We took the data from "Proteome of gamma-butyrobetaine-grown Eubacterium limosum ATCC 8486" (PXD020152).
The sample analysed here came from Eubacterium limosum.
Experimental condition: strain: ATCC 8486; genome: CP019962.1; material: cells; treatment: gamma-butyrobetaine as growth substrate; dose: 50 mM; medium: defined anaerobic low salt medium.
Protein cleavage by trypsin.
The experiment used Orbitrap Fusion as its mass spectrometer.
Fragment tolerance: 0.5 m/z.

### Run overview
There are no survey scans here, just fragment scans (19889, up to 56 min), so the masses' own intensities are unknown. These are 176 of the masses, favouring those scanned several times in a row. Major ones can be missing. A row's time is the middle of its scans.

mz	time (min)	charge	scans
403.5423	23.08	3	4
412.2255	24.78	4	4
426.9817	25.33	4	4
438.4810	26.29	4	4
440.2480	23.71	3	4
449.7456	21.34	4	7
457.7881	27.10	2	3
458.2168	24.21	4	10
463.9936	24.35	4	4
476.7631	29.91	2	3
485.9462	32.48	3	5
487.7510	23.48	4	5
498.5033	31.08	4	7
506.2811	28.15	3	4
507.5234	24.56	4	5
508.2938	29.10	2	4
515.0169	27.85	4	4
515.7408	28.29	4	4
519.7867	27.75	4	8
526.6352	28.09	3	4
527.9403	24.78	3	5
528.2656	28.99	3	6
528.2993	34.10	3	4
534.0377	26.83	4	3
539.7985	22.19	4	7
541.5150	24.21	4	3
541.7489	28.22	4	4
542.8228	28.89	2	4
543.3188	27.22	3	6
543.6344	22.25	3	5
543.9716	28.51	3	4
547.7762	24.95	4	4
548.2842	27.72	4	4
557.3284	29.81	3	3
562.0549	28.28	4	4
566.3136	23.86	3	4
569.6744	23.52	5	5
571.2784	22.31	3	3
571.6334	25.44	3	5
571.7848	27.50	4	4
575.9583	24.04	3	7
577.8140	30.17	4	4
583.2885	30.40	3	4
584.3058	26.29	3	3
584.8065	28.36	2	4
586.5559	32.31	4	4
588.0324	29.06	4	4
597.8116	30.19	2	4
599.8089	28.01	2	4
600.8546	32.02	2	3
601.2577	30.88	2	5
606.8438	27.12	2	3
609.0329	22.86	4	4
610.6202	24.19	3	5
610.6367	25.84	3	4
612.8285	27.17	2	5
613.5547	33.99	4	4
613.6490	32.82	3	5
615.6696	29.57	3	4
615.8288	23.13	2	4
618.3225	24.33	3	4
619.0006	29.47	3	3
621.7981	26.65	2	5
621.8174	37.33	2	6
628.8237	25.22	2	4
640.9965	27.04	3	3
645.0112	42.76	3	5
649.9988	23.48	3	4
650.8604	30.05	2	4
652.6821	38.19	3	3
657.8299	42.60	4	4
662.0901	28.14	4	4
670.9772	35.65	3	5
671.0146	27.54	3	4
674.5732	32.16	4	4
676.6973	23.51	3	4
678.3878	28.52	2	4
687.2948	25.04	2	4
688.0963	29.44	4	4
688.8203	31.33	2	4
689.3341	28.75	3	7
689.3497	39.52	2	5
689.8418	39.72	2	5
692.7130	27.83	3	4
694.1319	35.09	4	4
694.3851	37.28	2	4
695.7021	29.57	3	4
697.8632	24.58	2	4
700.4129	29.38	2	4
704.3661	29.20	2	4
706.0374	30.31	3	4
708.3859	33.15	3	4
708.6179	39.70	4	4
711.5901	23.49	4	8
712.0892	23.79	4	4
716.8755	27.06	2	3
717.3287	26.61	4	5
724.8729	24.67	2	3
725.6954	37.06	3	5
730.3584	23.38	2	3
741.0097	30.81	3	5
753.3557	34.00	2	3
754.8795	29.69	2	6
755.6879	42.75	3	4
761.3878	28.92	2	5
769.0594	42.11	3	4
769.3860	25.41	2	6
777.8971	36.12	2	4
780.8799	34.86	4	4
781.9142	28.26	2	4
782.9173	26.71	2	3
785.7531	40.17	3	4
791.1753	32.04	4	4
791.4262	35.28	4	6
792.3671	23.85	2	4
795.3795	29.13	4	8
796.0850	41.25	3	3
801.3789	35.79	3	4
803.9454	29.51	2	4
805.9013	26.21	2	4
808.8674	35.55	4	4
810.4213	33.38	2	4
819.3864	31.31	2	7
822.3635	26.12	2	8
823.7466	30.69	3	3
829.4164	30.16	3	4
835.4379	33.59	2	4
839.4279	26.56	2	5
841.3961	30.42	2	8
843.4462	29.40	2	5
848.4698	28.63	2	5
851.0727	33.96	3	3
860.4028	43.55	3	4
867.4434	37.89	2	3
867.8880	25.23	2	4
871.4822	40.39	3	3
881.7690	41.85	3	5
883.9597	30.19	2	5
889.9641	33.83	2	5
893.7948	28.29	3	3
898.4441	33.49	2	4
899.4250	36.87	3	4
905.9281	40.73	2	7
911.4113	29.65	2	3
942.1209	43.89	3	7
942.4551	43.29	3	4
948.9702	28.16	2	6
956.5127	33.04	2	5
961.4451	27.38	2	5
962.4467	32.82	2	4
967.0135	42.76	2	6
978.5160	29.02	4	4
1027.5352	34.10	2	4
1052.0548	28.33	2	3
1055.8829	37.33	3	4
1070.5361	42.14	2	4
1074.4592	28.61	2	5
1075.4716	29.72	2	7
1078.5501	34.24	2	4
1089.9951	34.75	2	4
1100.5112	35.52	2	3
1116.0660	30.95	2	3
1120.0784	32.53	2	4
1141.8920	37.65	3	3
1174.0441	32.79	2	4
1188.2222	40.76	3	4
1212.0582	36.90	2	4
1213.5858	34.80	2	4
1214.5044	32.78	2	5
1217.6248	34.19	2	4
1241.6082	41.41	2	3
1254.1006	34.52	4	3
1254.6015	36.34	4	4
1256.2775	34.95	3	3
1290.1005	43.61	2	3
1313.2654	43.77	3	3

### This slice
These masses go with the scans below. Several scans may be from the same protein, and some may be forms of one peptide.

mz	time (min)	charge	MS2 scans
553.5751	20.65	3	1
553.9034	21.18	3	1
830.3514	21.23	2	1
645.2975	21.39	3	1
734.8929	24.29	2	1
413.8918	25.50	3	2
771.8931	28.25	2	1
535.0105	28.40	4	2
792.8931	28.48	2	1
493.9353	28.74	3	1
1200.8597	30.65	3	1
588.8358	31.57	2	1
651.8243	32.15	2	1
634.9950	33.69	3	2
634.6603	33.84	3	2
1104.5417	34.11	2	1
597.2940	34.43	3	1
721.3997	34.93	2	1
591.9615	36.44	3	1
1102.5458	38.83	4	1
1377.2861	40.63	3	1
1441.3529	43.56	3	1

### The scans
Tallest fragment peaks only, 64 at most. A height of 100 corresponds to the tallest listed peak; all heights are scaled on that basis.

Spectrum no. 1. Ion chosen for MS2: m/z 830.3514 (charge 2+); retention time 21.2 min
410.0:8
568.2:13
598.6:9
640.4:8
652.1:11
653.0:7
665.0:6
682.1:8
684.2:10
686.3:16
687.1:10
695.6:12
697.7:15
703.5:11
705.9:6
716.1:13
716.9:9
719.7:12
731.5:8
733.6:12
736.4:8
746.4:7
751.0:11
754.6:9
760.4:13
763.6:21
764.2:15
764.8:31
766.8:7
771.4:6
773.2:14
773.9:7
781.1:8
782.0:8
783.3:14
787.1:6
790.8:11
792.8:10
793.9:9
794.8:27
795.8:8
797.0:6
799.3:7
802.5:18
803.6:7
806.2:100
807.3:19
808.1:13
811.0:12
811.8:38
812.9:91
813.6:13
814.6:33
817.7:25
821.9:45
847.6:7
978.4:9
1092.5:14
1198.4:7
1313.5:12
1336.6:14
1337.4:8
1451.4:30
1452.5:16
Assigned peaks: 978.4 y9; 1092.5 y10 +N; 1336.6 y12 +EN(+0.98); 1451.4 y13 +D; 794.8 y14++ +H; 568.2 b5; 682.1 b6 +N; 1198.4 b11; 1313.5 b12 +D; 1452.5 y13 isotope
Putative peptide: AHDEN(+0.98)NEC(+57.02)GIGDTVK
P(correct): 0.95
Source protein: Small ribosomal subunit protein uS17 (rpsQ, A0AAC9QT18)

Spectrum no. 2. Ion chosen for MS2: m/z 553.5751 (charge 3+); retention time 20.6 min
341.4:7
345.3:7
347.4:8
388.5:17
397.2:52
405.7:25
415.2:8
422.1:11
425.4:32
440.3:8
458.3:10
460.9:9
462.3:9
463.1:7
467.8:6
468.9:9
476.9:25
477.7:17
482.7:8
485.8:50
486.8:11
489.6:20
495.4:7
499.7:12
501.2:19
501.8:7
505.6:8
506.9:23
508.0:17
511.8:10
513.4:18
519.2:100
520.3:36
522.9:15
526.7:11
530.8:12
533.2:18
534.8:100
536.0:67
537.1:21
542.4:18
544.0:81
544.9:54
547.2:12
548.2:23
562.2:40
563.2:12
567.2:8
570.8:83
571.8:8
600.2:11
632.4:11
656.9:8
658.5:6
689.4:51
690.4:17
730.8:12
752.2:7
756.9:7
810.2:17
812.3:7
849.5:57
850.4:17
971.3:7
Assigned peaks: 347.4 y3 +TVK; 462.3 y4 +D; 519.2 y5 +G; 632.4 y6 +I; 689.4 y7 +G; 345.3 y7++; 849.5 y8 +C(+57.02); 425.4 y8++; 489.6 y9++ +E; 567.2 b5; 341.4 b6++ +N; 810.2 b7 +E; 405.7 b7++; 485.8 b8++ +C(+57.02); 570.8 b10++ +GI; 656.9 b12++ +GD; 756.9 b14++ +TV; 476.9 b8-H2O++; 520.3 y5 isotope; 690.4 y7 isotope; 850.4 y8 isotope
Putative peptide: AHDENNEC(+57.02)GIGDTVK
P(correct): 0.99
Source protein: Small ribosomal subunit protein uS17 (rpsQ, A0AAC9QT18)

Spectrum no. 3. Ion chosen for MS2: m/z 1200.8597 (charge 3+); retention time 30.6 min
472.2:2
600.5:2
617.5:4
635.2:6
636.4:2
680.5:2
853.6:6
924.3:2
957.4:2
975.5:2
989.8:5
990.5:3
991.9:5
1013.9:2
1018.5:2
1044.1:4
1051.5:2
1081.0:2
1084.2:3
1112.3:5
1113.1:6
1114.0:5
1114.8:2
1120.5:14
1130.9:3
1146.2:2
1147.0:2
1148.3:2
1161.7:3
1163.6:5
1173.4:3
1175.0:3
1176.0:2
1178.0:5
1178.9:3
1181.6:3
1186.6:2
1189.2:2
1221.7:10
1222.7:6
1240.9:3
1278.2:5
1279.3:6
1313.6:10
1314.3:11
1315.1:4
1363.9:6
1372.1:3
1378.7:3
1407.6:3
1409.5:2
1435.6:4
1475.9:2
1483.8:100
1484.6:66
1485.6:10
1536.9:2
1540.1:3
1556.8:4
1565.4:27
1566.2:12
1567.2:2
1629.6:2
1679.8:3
Assigned peaks: 853.6 y15++; 1084.2 y19++; 1178.0 y21++ +MG; 1221.7 y22++ +S; 1278.2 y23++ +L; 1313.6 y24++ +A; 1483.8 y28++; 1565.4 y29++ +Y; 1679.8 y31++ +TQ; 1120.5 y31+++; 472.2 b4; 635.2 b5 +Y; 975.5 b9; 636.4 b5 isotope
Putative peptide: LETQYPGSVALSMGSC(+57.02)DVC(+57.02)GEAGC(+57.02)SRPLGEPC(+57.02)R
P(correct): 0.90
Source protein: a variant or close relative of DUF2284 domain-containing protein (PTZ04_12075, A0ABT5UU14)

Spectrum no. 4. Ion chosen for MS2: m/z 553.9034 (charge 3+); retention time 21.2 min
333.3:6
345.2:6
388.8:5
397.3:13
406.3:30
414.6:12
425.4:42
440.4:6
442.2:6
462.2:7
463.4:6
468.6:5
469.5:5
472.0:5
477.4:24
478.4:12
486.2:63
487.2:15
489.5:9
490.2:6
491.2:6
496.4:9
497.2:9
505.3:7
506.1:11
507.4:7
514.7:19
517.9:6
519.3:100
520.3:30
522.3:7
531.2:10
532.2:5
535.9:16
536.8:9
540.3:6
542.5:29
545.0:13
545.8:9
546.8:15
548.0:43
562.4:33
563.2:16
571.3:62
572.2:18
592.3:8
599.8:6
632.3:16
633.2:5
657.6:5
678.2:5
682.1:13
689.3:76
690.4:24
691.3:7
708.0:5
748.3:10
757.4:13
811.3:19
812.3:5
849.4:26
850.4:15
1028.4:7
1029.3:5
Against scan 2, the neutral mass is about 0.98 Da heavier. Shared peaks include that scan's b14++, y4, y5, y6, y7, y7++, y8 and y8++.
Assigned peaks: 462.2 y4; 519.3 y5 +G; 632.3 y6 +I; 689.3 y7 +G; 345.2 y7++; 849.4 y8 +C(+57.02); 425.4 y8++; 546.8 y10++ +NE; 682.1 b6; 811.3 b7 +E; 406.3 b7++; 486.2 b8++ +C(+57.02); 1028.4 b9 +G; 514.7 b9++; 571.3 b10++ +I; 599.8 b11++ +G; 708.0 b13++ +DT; 757.4 b14++ +V; 397.3 b7-H2O++; 562.4 b10-H2O++; 748.3 b14-H2O++; 548.0 parent-H2O+++; 520.3 y5 isotope; 633.2 y6 isotope; 690.4 y7 isotope; 812.3 b7 isotope; 850.4 y8 isotope; 1029.3 b9 isotope
Putative peptide: AHDEN(+0.98)NEC(+57.02)GIGDTVK
P(correct): 0.70
Other possibilities: AHDENN(+0.98)EC(+57.02)GIGDTVK 0.25
The doubt is over which residue is modified.
Source protein: Small ribosomal subunit protein uS17 (rpsQ, A0AAC9QT18)

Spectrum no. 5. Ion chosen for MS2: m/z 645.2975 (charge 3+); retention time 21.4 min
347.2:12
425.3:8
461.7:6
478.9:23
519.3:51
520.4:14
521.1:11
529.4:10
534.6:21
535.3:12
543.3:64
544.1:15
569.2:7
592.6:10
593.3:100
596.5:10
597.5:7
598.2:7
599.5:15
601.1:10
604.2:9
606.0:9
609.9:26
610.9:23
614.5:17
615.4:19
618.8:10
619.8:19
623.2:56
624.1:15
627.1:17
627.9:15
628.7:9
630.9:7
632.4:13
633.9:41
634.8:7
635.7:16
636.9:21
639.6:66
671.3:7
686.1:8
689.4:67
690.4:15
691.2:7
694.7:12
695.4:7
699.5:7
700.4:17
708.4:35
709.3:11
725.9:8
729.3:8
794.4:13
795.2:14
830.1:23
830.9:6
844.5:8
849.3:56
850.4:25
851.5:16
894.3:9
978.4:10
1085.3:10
Relative to scan 2, the neutral mass is about 275.17 Da heavier. The peaks in common include scan 2's y5, y6, y7, y8 and y8++. Moved by the same mass, divided by the ion's charge: that scan's b6++ to 478.9 (b8++ here), b7 to 1085.3 (b9 here), b7++ to 543.3 (b9++ here), b8++ to 623.2 (b10++ here), b10++ to 708.4 (b12++ here).
Assigned peaks: 519.3 y5; 632.4 y6 +I; 689.4 y7 +G; 849.3 y8 +C(+57.02); 425.3 y8++; 978.4 y9 +E; 604.2 y11++ +NN; 725.9 y13++ +DE; 830.1 y15++ +AH; 599.5 b5; 478.9 b8++ +ENN; 1085.3 b9 +E; 543.3 b9++; 623.2 b10++ +C(+57.02); 708.4 b12++ +GI; 671.3 y7-H2O; 699.5 b12-H2O++; 347.2 y3 or b3; 794.4 y14++ or b14++; 894.3 y16++ or b16++; 639.6 parent-H2O+++; 520.4 y5 isotope; 690.4 y7 isotope; 850.4 y8 isotope
Putative peptide: FKAHDENNEC(+57.02)GIGDTVK
P(correct): 0.99
Source protein: Small ribosomal subunit protein uS17 (rpsQ, A0AAC9QT18)

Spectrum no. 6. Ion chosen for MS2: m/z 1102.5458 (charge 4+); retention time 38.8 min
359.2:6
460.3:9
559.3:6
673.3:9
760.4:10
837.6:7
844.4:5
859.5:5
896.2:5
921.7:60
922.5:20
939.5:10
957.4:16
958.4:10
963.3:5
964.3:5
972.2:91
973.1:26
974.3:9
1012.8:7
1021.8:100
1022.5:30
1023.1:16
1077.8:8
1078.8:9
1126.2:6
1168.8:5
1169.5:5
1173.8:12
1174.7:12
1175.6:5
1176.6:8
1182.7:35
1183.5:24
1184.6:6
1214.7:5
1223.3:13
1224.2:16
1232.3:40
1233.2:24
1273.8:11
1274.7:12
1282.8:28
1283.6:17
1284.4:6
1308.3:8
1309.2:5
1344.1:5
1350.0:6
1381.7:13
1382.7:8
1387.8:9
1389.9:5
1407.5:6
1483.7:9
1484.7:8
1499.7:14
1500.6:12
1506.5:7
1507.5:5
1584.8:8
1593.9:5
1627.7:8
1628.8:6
Assigned peaks: -
Putative peptide: not identified

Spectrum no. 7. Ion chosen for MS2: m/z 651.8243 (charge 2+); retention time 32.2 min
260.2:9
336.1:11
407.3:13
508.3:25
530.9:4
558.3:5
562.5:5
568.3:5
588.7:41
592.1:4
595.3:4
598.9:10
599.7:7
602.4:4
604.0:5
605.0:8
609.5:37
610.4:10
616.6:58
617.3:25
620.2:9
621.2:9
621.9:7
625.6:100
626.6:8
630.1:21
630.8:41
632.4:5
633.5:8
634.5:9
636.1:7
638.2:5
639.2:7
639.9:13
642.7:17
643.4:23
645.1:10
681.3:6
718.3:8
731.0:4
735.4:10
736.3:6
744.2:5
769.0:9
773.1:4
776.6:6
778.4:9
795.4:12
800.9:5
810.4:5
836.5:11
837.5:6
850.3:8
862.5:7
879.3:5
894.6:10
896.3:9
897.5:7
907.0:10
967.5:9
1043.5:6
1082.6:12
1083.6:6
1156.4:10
Assigned peaks: 260.2 y2 +IK; 407.3 y3 +F; 508.3 y4 +T; 735.4 y6 +NI; 836.5 y7 +T; 967.5 y8 +M; 1082.6 y9 +D; 336.1 b3 +GYD; 568.3 b5 +MT; 795.4 b7 +NI; 896.3 b8 +T; 1043.5 b9 +F; 1156.4 b10 +I; 718.3 y6-NH3; 879.3 b8-NH3; 642.7 parent-H2O++; 736.3 y6 isotope; 837.5 y7 isotope; 1083.6 y9 isotope
Putative peptide: GYDMTNITFIK
P(correct): 0.99
Source protein: Alkyl sulfatase dimerization domain-containing protein (PTZ04_08395, A0ABT5UND5)

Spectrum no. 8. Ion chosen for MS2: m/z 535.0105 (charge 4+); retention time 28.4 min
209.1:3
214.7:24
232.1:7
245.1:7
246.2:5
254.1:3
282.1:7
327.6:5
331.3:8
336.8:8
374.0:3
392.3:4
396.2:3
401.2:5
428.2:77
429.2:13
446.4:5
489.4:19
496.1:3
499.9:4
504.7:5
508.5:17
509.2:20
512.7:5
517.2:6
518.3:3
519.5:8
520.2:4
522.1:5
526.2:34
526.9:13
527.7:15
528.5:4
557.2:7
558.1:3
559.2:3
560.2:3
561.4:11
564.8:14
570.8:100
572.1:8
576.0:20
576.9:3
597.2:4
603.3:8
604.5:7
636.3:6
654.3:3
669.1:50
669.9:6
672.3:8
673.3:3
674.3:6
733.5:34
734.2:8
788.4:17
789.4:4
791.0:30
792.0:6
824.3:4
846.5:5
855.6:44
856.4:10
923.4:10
Assigned peaks: 232.1 y2 +GR; 331.3 y3 +V; 428.2 y4 +P; 214.7 y4++; 557.2 y5 +E; 519.5 b9++; 576.0 b10++ +L; 669.1 b12++ +GE; 733.5 b13++ +E; 489.4 b13+++; 791.0 b14++ +D; 527.7 b14+++; 855.6 b15++ +E; 570.8 b15+++; 603.3 b16+++ +P; 654.3 y6-H2O; 429.2 y4 isotope; 558.1 y5 isotope
Putative peptide: SHN(+0.98)GRLEEILGEEDEPVGR
P(correct): 0.90
Source protein: YicC family protein (B2M23_10000, A0AAC9QUG9)

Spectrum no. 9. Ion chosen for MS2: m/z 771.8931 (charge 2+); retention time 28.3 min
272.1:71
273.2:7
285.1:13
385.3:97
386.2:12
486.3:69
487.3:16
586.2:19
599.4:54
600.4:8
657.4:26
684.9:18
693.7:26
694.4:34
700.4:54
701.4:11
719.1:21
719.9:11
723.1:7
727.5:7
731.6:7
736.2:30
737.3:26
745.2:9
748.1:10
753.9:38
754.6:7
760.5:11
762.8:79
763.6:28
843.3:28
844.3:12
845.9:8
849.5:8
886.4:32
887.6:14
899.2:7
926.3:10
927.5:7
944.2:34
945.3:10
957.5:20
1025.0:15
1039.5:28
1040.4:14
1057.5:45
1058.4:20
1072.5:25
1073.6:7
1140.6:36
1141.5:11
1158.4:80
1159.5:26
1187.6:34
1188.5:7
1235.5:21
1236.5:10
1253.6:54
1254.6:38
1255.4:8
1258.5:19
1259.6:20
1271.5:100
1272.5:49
Assigned peaks: 272.1 y2 +PR; 385.3 y3 +L; 486.3 y4 +T; 599.4 y5 +L; 700.4 y6 +T; 886.4 y8 +DA; 957.5 y9 +A; 1072.5 y10 +D; 1187.6 y11 +D; 1258.5 y12 +A; 285.1 b3 +GVQ; 586.2 b6 +ADD; 657.4 b7 +A; 843.3 b9 +DA; 1057.5 b11 +TL; 1158.4 b12 +T; 1271.5 b13 +L; 926.3 b10-H2O; 1039.5 b11-H2O; 1253.6 b13-H2O; 762.8 parent-H2O++; 386.2 y3 isotope; 487.3 y4 isotope; 600.4 y5 isotope; 701.4 y6 isotope; 844.3 b9 isotope; 887.6 y8 isotope; 1058.4 b11 isotope; 1073.6 y10 isotope; 1159.5 b12 isotope; 1188.5 y11 isotope; 1254.6 b13-H2O isotope; 1272.5 b13 isotope
Putative peptide: GVQADDADATLTLPR
P(correct): 0.99
Source protein: Alkyl sulfatase dimerization domain-containing protein (PTZ04_08395, A0ABT5UND5)

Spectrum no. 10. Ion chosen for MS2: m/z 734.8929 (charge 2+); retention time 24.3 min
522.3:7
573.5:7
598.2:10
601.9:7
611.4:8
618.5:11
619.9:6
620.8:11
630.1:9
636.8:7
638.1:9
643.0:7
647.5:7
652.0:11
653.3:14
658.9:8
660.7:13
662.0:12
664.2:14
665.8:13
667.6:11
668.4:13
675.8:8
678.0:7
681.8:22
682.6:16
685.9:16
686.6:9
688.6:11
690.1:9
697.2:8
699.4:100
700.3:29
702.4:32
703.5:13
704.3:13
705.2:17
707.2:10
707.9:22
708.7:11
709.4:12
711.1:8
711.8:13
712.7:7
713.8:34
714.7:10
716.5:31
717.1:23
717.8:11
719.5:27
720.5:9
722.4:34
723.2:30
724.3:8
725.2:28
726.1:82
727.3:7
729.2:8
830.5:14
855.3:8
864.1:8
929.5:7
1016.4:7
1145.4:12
Assigned peaks: 716.5 y7; 830.5 y9 +GG; 929.5 y10 +V; 1016.4 y11 +S; 1145.4 y12 +E; 573.5 y12++; 522.3 b5-H2O; 611.4 a6; 726.1 parent-H2O++
Putative peptide: HSVESVGGNVGLSVK
P(correct): 0.99
Source protein: DUF2284 domain-containing protein (PTZ04_12075, A0ABT5UU14)

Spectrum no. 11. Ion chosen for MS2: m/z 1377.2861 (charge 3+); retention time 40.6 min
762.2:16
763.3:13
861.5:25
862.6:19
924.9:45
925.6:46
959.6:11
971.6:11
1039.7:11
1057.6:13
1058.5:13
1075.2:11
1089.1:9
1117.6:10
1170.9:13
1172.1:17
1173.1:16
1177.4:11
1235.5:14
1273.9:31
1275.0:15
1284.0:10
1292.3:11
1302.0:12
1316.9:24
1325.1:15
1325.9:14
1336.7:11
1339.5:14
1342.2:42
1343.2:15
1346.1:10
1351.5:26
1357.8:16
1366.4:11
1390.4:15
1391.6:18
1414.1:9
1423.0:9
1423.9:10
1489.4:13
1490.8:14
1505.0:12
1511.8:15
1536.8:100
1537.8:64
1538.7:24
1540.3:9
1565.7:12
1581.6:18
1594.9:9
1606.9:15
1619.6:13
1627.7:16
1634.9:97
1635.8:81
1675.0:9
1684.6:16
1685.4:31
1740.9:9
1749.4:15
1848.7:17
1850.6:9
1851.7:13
Assigned peaks: 1390.4 y11; 1848.7 y15; 924.9 y15++; 1342.2 y22++; 1423.9 y23++ +Y; 1536.8 y25++ +PE; 1634.9 y27++ +PV; 1684.6 y28++ +V; 762.2 b7; 861.5 b8 +V; 1057.6 b10 +PV
Putative peptide: VEAYVAEVPVPEYMESC(+57.02)VDIPTFLGYC(+57.02)EAC(+57.02)PNYEK isolated at M+1
P(correct): 0.60
Source protein: DUF2284 domain-containing protein (PTZ04_12075, A0ABT5UU14), if the peptide is right

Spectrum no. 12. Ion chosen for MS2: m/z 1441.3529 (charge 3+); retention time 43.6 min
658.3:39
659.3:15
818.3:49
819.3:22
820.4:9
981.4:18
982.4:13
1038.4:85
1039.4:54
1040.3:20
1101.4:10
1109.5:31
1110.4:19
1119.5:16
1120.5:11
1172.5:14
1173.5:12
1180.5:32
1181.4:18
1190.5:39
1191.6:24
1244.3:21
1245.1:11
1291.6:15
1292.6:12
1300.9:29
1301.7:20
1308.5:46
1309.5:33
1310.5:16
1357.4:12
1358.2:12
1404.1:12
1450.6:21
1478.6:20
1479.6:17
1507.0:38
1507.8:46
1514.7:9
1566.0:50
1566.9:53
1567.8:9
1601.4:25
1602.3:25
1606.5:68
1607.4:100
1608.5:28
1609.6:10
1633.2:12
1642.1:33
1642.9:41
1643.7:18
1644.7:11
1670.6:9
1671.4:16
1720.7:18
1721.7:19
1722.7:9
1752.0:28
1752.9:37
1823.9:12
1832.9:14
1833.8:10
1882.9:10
Assigned peaks: -
Putative peptide: unidentified

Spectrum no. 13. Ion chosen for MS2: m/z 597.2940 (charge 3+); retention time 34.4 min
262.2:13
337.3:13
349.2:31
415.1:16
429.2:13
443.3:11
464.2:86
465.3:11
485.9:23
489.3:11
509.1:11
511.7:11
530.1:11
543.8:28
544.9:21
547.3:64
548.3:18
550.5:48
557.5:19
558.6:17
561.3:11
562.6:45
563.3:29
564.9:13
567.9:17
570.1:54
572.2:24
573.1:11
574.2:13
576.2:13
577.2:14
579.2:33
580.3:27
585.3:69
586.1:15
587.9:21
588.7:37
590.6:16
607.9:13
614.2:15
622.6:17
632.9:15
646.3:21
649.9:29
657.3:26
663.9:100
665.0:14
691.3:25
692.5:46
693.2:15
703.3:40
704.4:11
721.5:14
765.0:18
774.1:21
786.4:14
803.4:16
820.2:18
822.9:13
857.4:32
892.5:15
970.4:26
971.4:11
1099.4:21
Assigned peaks: 262.2 y2 +SR; 349.2 y3 +S; 464.2 y4 +D; 563.3 y5 +V; 691.3 y6 +Q; 820.2 y7 +E; 415.1 b4; 657.3 b6 +LE; 857.4 b8 +EA; 429.2 b8++; 970.4 b9 +L; 485.9 b9++; 550.5 b10++ +E; 663.9 b12++ +QV; 721.5 b13++ +D; 765.0 b14++ +S; 786.4 b7 or y14++; 465.3 y4 isotope; 971.4 b9 isotope
Putative peptide: M(+15.99)APVLEEALEQVDSSR
P(correct): 0.99
Source protein: YicC family protein (B2M23_10000, A0AAC9QUG9)

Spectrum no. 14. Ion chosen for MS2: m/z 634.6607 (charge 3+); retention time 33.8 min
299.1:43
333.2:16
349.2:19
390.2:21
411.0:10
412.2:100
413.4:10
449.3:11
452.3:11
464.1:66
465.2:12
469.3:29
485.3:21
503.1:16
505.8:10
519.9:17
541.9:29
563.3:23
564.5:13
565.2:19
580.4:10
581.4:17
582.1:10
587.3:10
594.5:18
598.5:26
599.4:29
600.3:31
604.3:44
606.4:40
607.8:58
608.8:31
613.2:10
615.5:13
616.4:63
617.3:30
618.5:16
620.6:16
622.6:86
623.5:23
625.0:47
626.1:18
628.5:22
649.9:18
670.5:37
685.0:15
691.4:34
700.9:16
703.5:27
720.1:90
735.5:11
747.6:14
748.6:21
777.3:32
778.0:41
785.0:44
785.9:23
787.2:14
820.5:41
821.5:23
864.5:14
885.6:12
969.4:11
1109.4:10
Against scan 13, this peptide measures about 112.10 Da heavier. Shared peaks include scan 13's y3, y4, y5, y6 and y7. Shifted by that mass, divided by the ion's charge: scan 13's b8 to 969.4 (b9 here), b8++ to 485.3 (b9++ here), b9++ to 541.9 (b10++ here), b10++ to 606.4 (b11++ here), b12++ to 720.1 (b13++ here).
Assigned peaks: 349.2 y3 +SSR; 464.1 y4 +D; 563.3 y5 +V; 691.4 y6 +Q; 820.5 y7 +E; 503.1 y9++ +AL; 969.4 b9; 485.3 b9++; 541.9 b10++ +L; 606.4 b11++ +E; 670.5 b12++ +Q; 720.1 b13++ +V; 777.3 b14++ +D; 864.5 b16++ +SS; 465.2 y4 isotope; 821.5 y7 isotope
Putative peptide: KMAPVLEEALEQVDSSR
P(correct): 0.99
Source protein: YicC family protein (B2M23_10000, A0AAC9QUG9)

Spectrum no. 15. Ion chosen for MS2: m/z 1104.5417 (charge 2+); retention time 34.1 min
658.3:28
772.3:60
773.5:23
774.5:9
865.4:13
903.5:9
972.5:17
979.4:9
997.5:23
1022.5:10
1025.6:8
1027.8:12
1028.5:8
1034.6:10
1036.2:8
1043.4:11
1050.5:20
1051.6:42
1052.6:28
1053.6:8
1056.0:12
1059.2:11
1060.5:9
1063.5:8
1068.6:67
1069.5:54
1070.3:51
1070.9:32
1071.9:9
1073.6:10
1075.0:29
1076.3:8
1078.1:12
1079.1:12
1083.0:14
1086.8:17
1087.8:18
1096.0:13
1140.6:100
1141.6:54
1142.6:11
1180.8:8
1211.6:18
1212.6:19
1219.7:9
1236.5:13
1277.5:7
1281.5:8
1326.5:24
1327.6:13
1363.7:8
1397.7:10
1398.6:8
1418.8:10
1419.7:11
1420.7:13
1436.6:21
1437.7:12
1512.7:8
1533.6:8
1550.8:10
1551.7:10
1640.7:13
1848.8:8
Assigned peaks: 658.3 y5; 772.3 y6 +N; 972.5 y8 +TV; 1043.4 y9 +A; 1140.6 y10 +P; 1211.6 y11 +A; 1326.5 y12 +D; 1397.7 y13 +A; 1640.7 y15 +EN; 997.5 b9; 1236.5 b12 +APA; 1436.6 b14 +TV; 1550.8 b15 +N; 1025.6 y9-H2O; 865.4 b8-NH3; 979.4 b9-H2O; 1050.5 b10-H2O; 1419.7 b14-NH3; 1533.6 b15-NH3; 773.5 y6 isotope; 1141.6 y10 isotope; 1327.6 y12 isotope; 1398.6 y13 isotope; 1437.7 b14 isotope; 1551.7 b15 isotope
Putative peptide: AYSFVENADAPATVNPSLWR
P(correct): 0.90
Source protein: Alkyl sulfatase dimerization domain-containing protein (PTZ04_08395, A0ABT5UND5)

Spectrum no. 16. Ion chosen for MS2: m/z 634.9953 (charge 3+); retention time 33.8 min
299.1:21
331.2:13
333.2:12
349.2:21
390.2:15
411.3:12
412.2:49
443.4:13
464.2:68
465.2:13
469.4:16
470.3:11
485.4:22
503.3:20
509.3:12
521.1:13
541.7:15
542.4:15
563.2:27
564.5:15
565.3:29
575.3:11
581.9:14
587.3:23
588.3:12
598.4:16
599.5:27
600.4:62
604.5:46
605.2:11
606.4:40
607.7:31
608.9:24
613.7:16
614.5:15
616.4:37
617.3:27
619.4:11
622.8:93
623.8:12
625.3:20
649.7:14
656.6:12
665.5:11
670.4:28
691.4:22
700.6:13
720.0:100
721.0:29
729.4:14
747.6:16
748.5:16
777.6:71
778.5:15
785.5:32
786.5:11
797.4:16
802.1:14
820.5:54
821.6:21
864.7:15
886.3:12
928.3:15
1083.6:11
Assigned peaks: 349.2 y3 +SSR; 464.2 y4 +D; 563.2 y5 +V; 691.4 y6 +Q; 820.5 y7 +E; 485.4 b9++; 606.4 b11++ +LE; 670.4 b12++ +Q; 720.0 b13++ +V; 777.6 b14++ +D; 864.7 b16++ +SS; 509.3 b5-H2O; 331.2 b3 or y3-H2O; 465.2 y4 isotope; 821.6 y7 isotope
Putative peptide: KMAPVLEEALEQVDSSR isolated at M+1
P(correct): 0.99
Source protein: YicC family protein (B2M23_10000, A0AAC9QUG9)

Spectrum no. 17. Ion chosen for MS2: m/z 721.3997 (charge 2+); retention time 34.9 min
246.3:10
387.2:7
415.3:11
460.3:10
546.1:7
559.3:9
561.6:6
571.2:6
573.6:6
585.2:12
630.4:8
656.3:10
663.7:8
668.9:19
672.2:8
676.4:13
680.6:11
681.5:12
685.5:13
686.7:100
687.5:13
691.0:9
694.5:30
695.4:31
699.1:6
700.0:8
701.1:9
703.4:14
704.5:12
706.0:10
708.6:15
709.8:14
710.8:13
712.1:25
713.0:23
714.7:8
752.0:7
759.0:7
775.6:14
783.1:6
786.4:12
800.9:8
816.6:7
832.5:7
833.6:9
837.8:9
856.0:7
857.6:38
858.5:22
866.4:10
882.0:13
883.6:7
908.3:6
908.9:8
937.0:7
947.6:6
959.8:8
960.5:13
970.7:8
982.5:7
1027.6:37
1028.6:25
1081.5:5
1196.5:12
Assigned peaks: 246.3 y2 +VK; 460.3 y4 +VD; 559.3 y5 +V; 672.2 y6 +L; 786.4 y7 +N; 857.6 y8 +A; 1027.6 y10 +GI; 415.3 b4; 585.2 b6 +GI; 656.3 b7 +A; 883.6 b9 +NL; 982.5 b10 +V; 1081.5 b11 +V; 1196.5 b12 +D; 866.4 b9-NH3; 387.2 a4; 858.5 y8 isotope; 1028.6 y10 isotope
Putative peptide: AN(+0.98)DIGIANLVVDVK
P(correct): 0.95
Source protein: YicC family protein (B2M23_10000, A0AAC9QUG9)

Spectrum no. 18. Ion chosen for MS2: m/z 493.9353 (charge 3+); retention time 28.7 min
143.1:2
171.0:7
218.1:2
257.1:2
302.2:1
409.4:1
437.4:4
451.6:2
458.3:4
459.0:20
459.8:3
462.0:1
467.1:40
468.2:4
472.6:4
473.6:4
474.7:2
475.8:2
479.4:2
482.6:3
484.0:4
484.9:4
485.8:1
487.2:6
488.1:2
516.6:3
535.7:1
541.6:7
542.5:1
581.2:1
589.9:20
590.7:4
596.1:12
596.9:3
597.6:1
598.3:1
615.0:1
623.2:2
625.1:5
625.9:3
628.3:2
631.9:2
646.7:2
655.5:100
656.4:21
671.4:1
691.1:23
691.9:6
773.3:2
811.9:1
Assigned peaks: 589.9 y10++; 655.5 y11++ +M; 691.1 y12++ +A; 171.0 b2 +VA; 631.9 b11++
Putative peptide: VAMFTILNKDEAK
P(correct): 0.99
Source protein: Alkyl sulfatase dimerization domain-containing protein (PTZ04_08395, A0ABT5UND5)

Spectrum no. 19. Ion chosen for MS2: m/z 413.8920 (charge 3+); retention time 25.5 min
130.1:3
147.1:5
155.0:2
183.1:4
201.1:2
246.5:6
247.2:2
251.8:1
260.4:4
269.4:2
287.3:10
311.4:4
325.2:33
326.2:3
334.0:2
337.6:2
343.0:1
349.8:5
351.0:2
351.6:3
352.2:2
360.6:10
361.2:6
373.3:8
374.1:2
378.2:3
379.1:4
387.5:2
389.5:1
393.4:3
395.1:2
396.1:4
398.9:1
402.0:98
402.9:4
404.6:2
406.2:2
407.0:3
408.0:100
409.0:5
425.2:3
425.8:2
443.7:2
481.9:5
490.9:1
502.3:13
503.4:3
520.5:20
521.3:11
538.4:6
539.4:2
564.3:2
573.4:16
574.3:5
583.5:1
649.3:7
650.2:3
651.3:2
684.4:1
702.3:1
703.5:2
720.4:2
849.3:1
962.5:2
Assigned peaks: 147.1 y1 +K; 373.3 y3 +LI; 502.3 y4 +E; 573.4 y5 +A; 287.3 y5++; 351.6 y6++ +E; 425.2 b4; 130.1 y1-NH3; 649.3 b6-H2O; 325.2 b6-H2O++; 360.6 b7-H2O++; 481.9 b9-H2O++; 408.0 parent-H2O+++; 374.1 y3 isotope; 574.3 y5 isotope; 650.2 b6-H2O isotope
Putative peptide: ESHALEAELIK
P(correct): 0.99
Source protein: DUF2284 domain-containing protein (PTZ04_12075, A0ABT5UU14)

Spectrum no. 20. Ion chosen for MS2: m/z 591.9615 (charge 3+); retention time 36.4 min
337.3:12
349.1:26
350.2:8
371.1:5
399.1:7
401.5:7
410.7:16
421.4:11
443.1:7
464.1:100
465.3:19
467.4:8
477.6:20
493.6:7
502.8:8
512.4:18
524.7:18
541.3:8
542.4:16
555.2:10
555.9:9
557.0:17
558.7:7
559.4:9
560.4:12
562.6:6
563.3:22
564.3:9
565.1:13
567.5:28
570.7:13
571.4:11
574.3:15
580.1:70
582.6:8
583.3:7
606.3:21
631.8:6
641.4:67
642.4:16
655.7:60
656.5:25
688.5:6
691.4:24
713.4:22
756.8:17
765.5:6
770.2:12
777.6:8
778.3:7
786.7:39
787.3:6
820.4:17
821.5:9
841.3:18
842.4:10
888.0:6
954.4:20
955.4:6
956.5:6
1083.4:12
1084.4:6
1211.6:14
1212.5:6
Compared with scan 13, this peptide measures about 16.00 Da lighter. Shared peaks include that scan's y3, y4, y5, y6 and y7. Shifted by that mass, divided by the ion's charge: that scan's b4 to 399.1, b6 to 641.4, b8 to 841.3, b8++ to 421.4, b9 to 954.4.
Assigned peaks: 349.1 y3 +SSR; 464.1 y4 +D; 563.3 y5 +V; 691.4 y6 +Q; 820.4 y7 +E; 410.7 y7++; 467.4 y8++ +L; 502.8 y9++ +A; 567.5 y10++ +E; 631.8 y11++ +E; 688.5 y12++ +L; 786.7 y14++ +PV; 399.1 b4; 512.4 b5 +L; 641.4 b6 +E; 841.3 b8 +EA; 421.4 b8++; 954.4 b9 +L; 477.6 b9++; 1083.4 b10 +E; 542.4 b10++; 1211.6 b11 +Q; 606.3 b11++; 655.7 b12++ +V; 713.4 b13++ +D; 756.8 b14++ +S; 350.2 y3 isotope; 465.3 y4 isotope; 564.3 y5 isotope; 642.4 b6 isotope; 821.5 y7 isotope; 842.4 b8 isotope; 955.4 b9 isotope; 1084.4 b10 isotope; 1212.5 b11 isotope
Putative peptide: MAPVLEEALEQVDSSR
P(correct): 0.99
Source protein: YicC family protein (B2M23_10000, A0AAC9QUG9)

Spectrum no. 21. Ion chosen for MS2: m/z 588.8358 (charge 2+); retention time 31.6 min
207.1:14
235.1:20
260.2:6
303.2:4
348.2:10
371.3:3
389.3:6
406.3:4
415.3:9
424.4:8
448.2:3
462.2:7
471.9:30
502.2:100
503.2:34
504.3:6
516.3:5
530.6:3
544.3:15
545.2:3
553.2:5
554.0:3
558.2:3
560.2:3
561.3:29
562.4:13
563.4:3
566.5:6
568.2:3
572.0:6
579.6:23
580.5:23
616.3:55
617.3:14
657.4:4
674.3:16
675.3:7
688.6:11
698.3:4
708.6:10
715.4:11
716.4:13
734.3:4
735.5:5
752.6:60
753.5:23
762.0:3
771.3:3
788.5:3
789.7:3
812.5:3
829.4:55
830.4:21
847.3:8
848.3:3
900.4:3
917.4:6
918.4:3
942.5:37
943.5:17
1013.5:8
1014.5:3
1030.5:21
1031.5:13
Assigned peaks: 260.2 y2 +IK; 389.3 y3 +E; 616.3 y5 +LN; 715.4 y6 +V; 829.4 y7 +N; 415.3 y7++; 942.5 y8 +I; 471.9 y8++; 235.1 b2 +AY; 348.2 b3 +I; 462.2 b4 +N; 561.3 b5 +V; 674.3 b6 +L; 788.5 b7 +N; 917.4 b8 +E; 1030.5 b9 +I; 371.3 y3-H2O; 698.3 y6-NH3; 812.5 y7-NH3; 544.3 b5-NH3; 657.4 b6-NH3; 771.3 b7-NH3; 900.4 b8-NH3; 1013.5 b9-NH3; 207.1 a2; 545.2 b5-NH3 isotope; 562.4 b5 isotope; 617.3 y5 isotope; 675.3 b6 isotope; 830.4 y7 isotope; 918.4 b8 isotope; 943.5 y8 isotope; 1014.5 b9-NH3 isotope; 1031.5 b9 isotope
Putative peptide: AYINVLNEIK
P(correct): 0.99
Source protein: YicC family protein (B2M23_10000, A0AAC9QUG9)

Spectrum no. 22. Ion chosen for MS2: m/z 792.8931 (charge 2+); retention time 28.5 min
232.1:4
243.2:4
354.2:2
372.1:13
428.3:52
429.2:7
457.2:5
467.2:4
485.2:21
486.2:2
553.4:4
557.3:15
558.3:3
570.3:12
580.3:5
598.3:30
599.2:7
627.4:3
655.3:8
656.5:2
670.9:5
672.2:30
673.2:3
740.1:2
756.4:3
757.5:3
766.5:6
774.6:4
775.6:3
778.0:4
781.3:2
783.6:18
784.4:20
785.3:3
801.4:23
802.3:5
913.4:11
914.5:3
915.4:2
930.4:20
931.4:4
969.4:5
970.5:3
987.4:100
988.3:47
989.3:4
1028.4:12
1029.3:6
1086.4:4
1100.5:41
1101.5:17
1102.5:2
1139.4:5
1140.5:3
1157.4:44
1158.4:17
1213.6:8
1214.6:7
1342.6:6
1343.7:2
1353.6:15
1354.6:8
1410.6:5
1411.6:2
Compared with scan 8, this peptide measures about 552.24 Da lighter. Shared peaks include that scan's y2, y4 and y5.
Assigned peaks: 232.1 y2 +GR; 428.3 y4 +PV; 557.3 y5 +E; 672.2 y6 +D; 801.4 y7 +E; 930.4 y8 +E; 987.4 y9 +G; 1100.5 y10 +L; 1213.6 y11 +I; 1342.6 y12 +E; 243.2 b2 +LE; 372.1 b3 +E; 485.2 b4 +I; 598.3 b5 +L; 655.3 b6 +G; 913.4 b8 +EE; 1028.4 b9 +D; 1157.4 b10 +E; 1353.6 b12 +PV; 1410.6 b13 +G; 969.4 y9-H2O; 354.2 b3-H2O; 467.2 b4-H2O; 580.3 b5-H2O; 766.5 b7-H2O; 1139.4 b10-H2O; 570.3 a5; 627.4 a6; 756.4 a7; 429.2 y4 isotope; 486.2 b4 isotope; 558.3 y5 isotope; 599.2 b5 isotope; 656.5 b6 isotope; 673.2 y6 isotope; 802.3 y7 isotope; 914.5 b8 isotope; 931.4 y8 isotope; 988.3 y9 isotope; 1029.3 b9 isotope; 1101.5 y10 isotope; 1158.4 b10 isotope; 1214.6 y11 isotope; 1343.7 y12 isotope; 1354.6 b12 isotope; 1411.6 b13 isotope
Putative peptide: LEEILGEEDEPVGR
P(correct): 0.99
Source protein: YicC family protein (B2M23_10000, A0AAC9QUG9)

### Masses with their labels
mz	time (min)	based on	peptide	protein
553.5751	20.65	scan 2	AHDENNEC(+57.02)GIGDTVK	rpsQ
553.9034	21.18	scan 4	AHDEN(+0.98)NEC(+57.02)GIGDTVK (site uncertain)	rpsQ
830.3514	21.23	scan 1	AHDEN(+0.98)NEC(+57.02)GIGDTVK	rpsQ
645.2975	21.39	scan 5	FKAHDENNEC(+57.02)GIGDTVK	rpsQ
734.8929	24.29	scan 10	HSVESVGGNVGLSVK	DUF2284 domain-containing protein (A0ABT5UU14)
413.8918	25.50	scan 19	ESHALEAELIK	DUF2284 domain-containing protein (A0ABT5UU14)
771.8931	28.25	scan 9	GVQADDADATLTLPR	Alkyl sulfatase dimerization domain-containing protein (A0ABT5UND5)
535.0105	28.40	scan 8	SHN(+0.98)GRLEEILGEEDEPVGR	YicC family protein (A0AAC9QUG9)
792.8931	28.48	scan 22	LEEILGEEDEPVGR	YicC family protein (A0AAC9QUG9)
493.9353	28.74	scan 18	VAMFTILNKDEAK	Alkyl sulfatase dimerization domain-containing protein (A0ABT5UND5)
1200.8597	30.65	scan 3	LETQYPGSVALSMGSC(+57.02)DVC(+57.02)GEAGC(+57.02)SRPLGEPC(+57.02)R	a variant or close relative of DUF2284 domain-containing protein (A0ABT5UU14)
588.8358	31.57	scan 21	AYINVLNEIK	YicC family protein (A0AAC9QUG9)
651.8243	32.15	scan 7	GYDMTNITFIK	Alkyl sulfatase dimerization domain-containing protein (A0ABT5UND5)
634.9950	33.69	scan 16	KMAPVLEEALEQVDSSR isolated at M+1	YicC family protein (A0AAC9QUG9)
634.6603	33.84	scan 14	KMAPVLEEALEQVDSSR	YicC family protein (A0AAC9QUG9)
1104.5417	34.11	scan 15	AYSFVENADAPATVNPSLWR	Alkyl sulfatase dimerization domain-containing protein (A0ABT5UND5)
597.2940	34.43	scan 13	M(+15.99)APVLEEALEQVDSSR	YicC family protein (A0AAC9QUG9)
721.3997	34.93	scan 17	AN(+0.98)DIGIANLVVDVK	YicC family protein (A0AAC9QUG9)
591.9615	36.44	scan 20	MAPVLEEALEQVDSSR	YicC family protein (A0AAC9QUG9)
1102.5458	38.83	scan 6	unknown	-
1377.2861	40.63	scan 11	VEAYVAEVPVPEYMESC(+57.02)VDIPTFLGYC(+57.02)EAC(+57.02)PNYEK isolated at M+1 (uncertain)	DUF2284 domain-containing protein (A0ABT5UU14), if the peptide is right
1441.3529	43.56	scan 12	unknown	-

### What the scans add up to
- Scans 1, 2, 4 and 5: 2 peptides of Small ribosomal subunit protein uS17 (rpsQ, A0AAC9QT18). These scans cover residues 45-61 of its 84 residues.
- Scans 3, 10 and 19: 3 peptides of DUF2284 domain-containing protein (PTZ04_12075, A0ABT5UU14) or of its close relatives. Scan 11 may belong here too.
- Scans 7, 9, 15 and 18: 4 peptides of Alkyl sulfatase dimerization domain-containing protein (PTZ04_08395, A0ABT5UND5). These scans cover residues 90-109, 131-141 and 599-626 of its 659 residues.
- Scans 8, 13, 14, 16, 17, 20, 21 and 22: 6 peptides of YicC family protein (B2M23_10000, A0AAC9QUG9). These scans cover residues 86-95, 132-148, 228-246 and 266-279 of its 293 residues.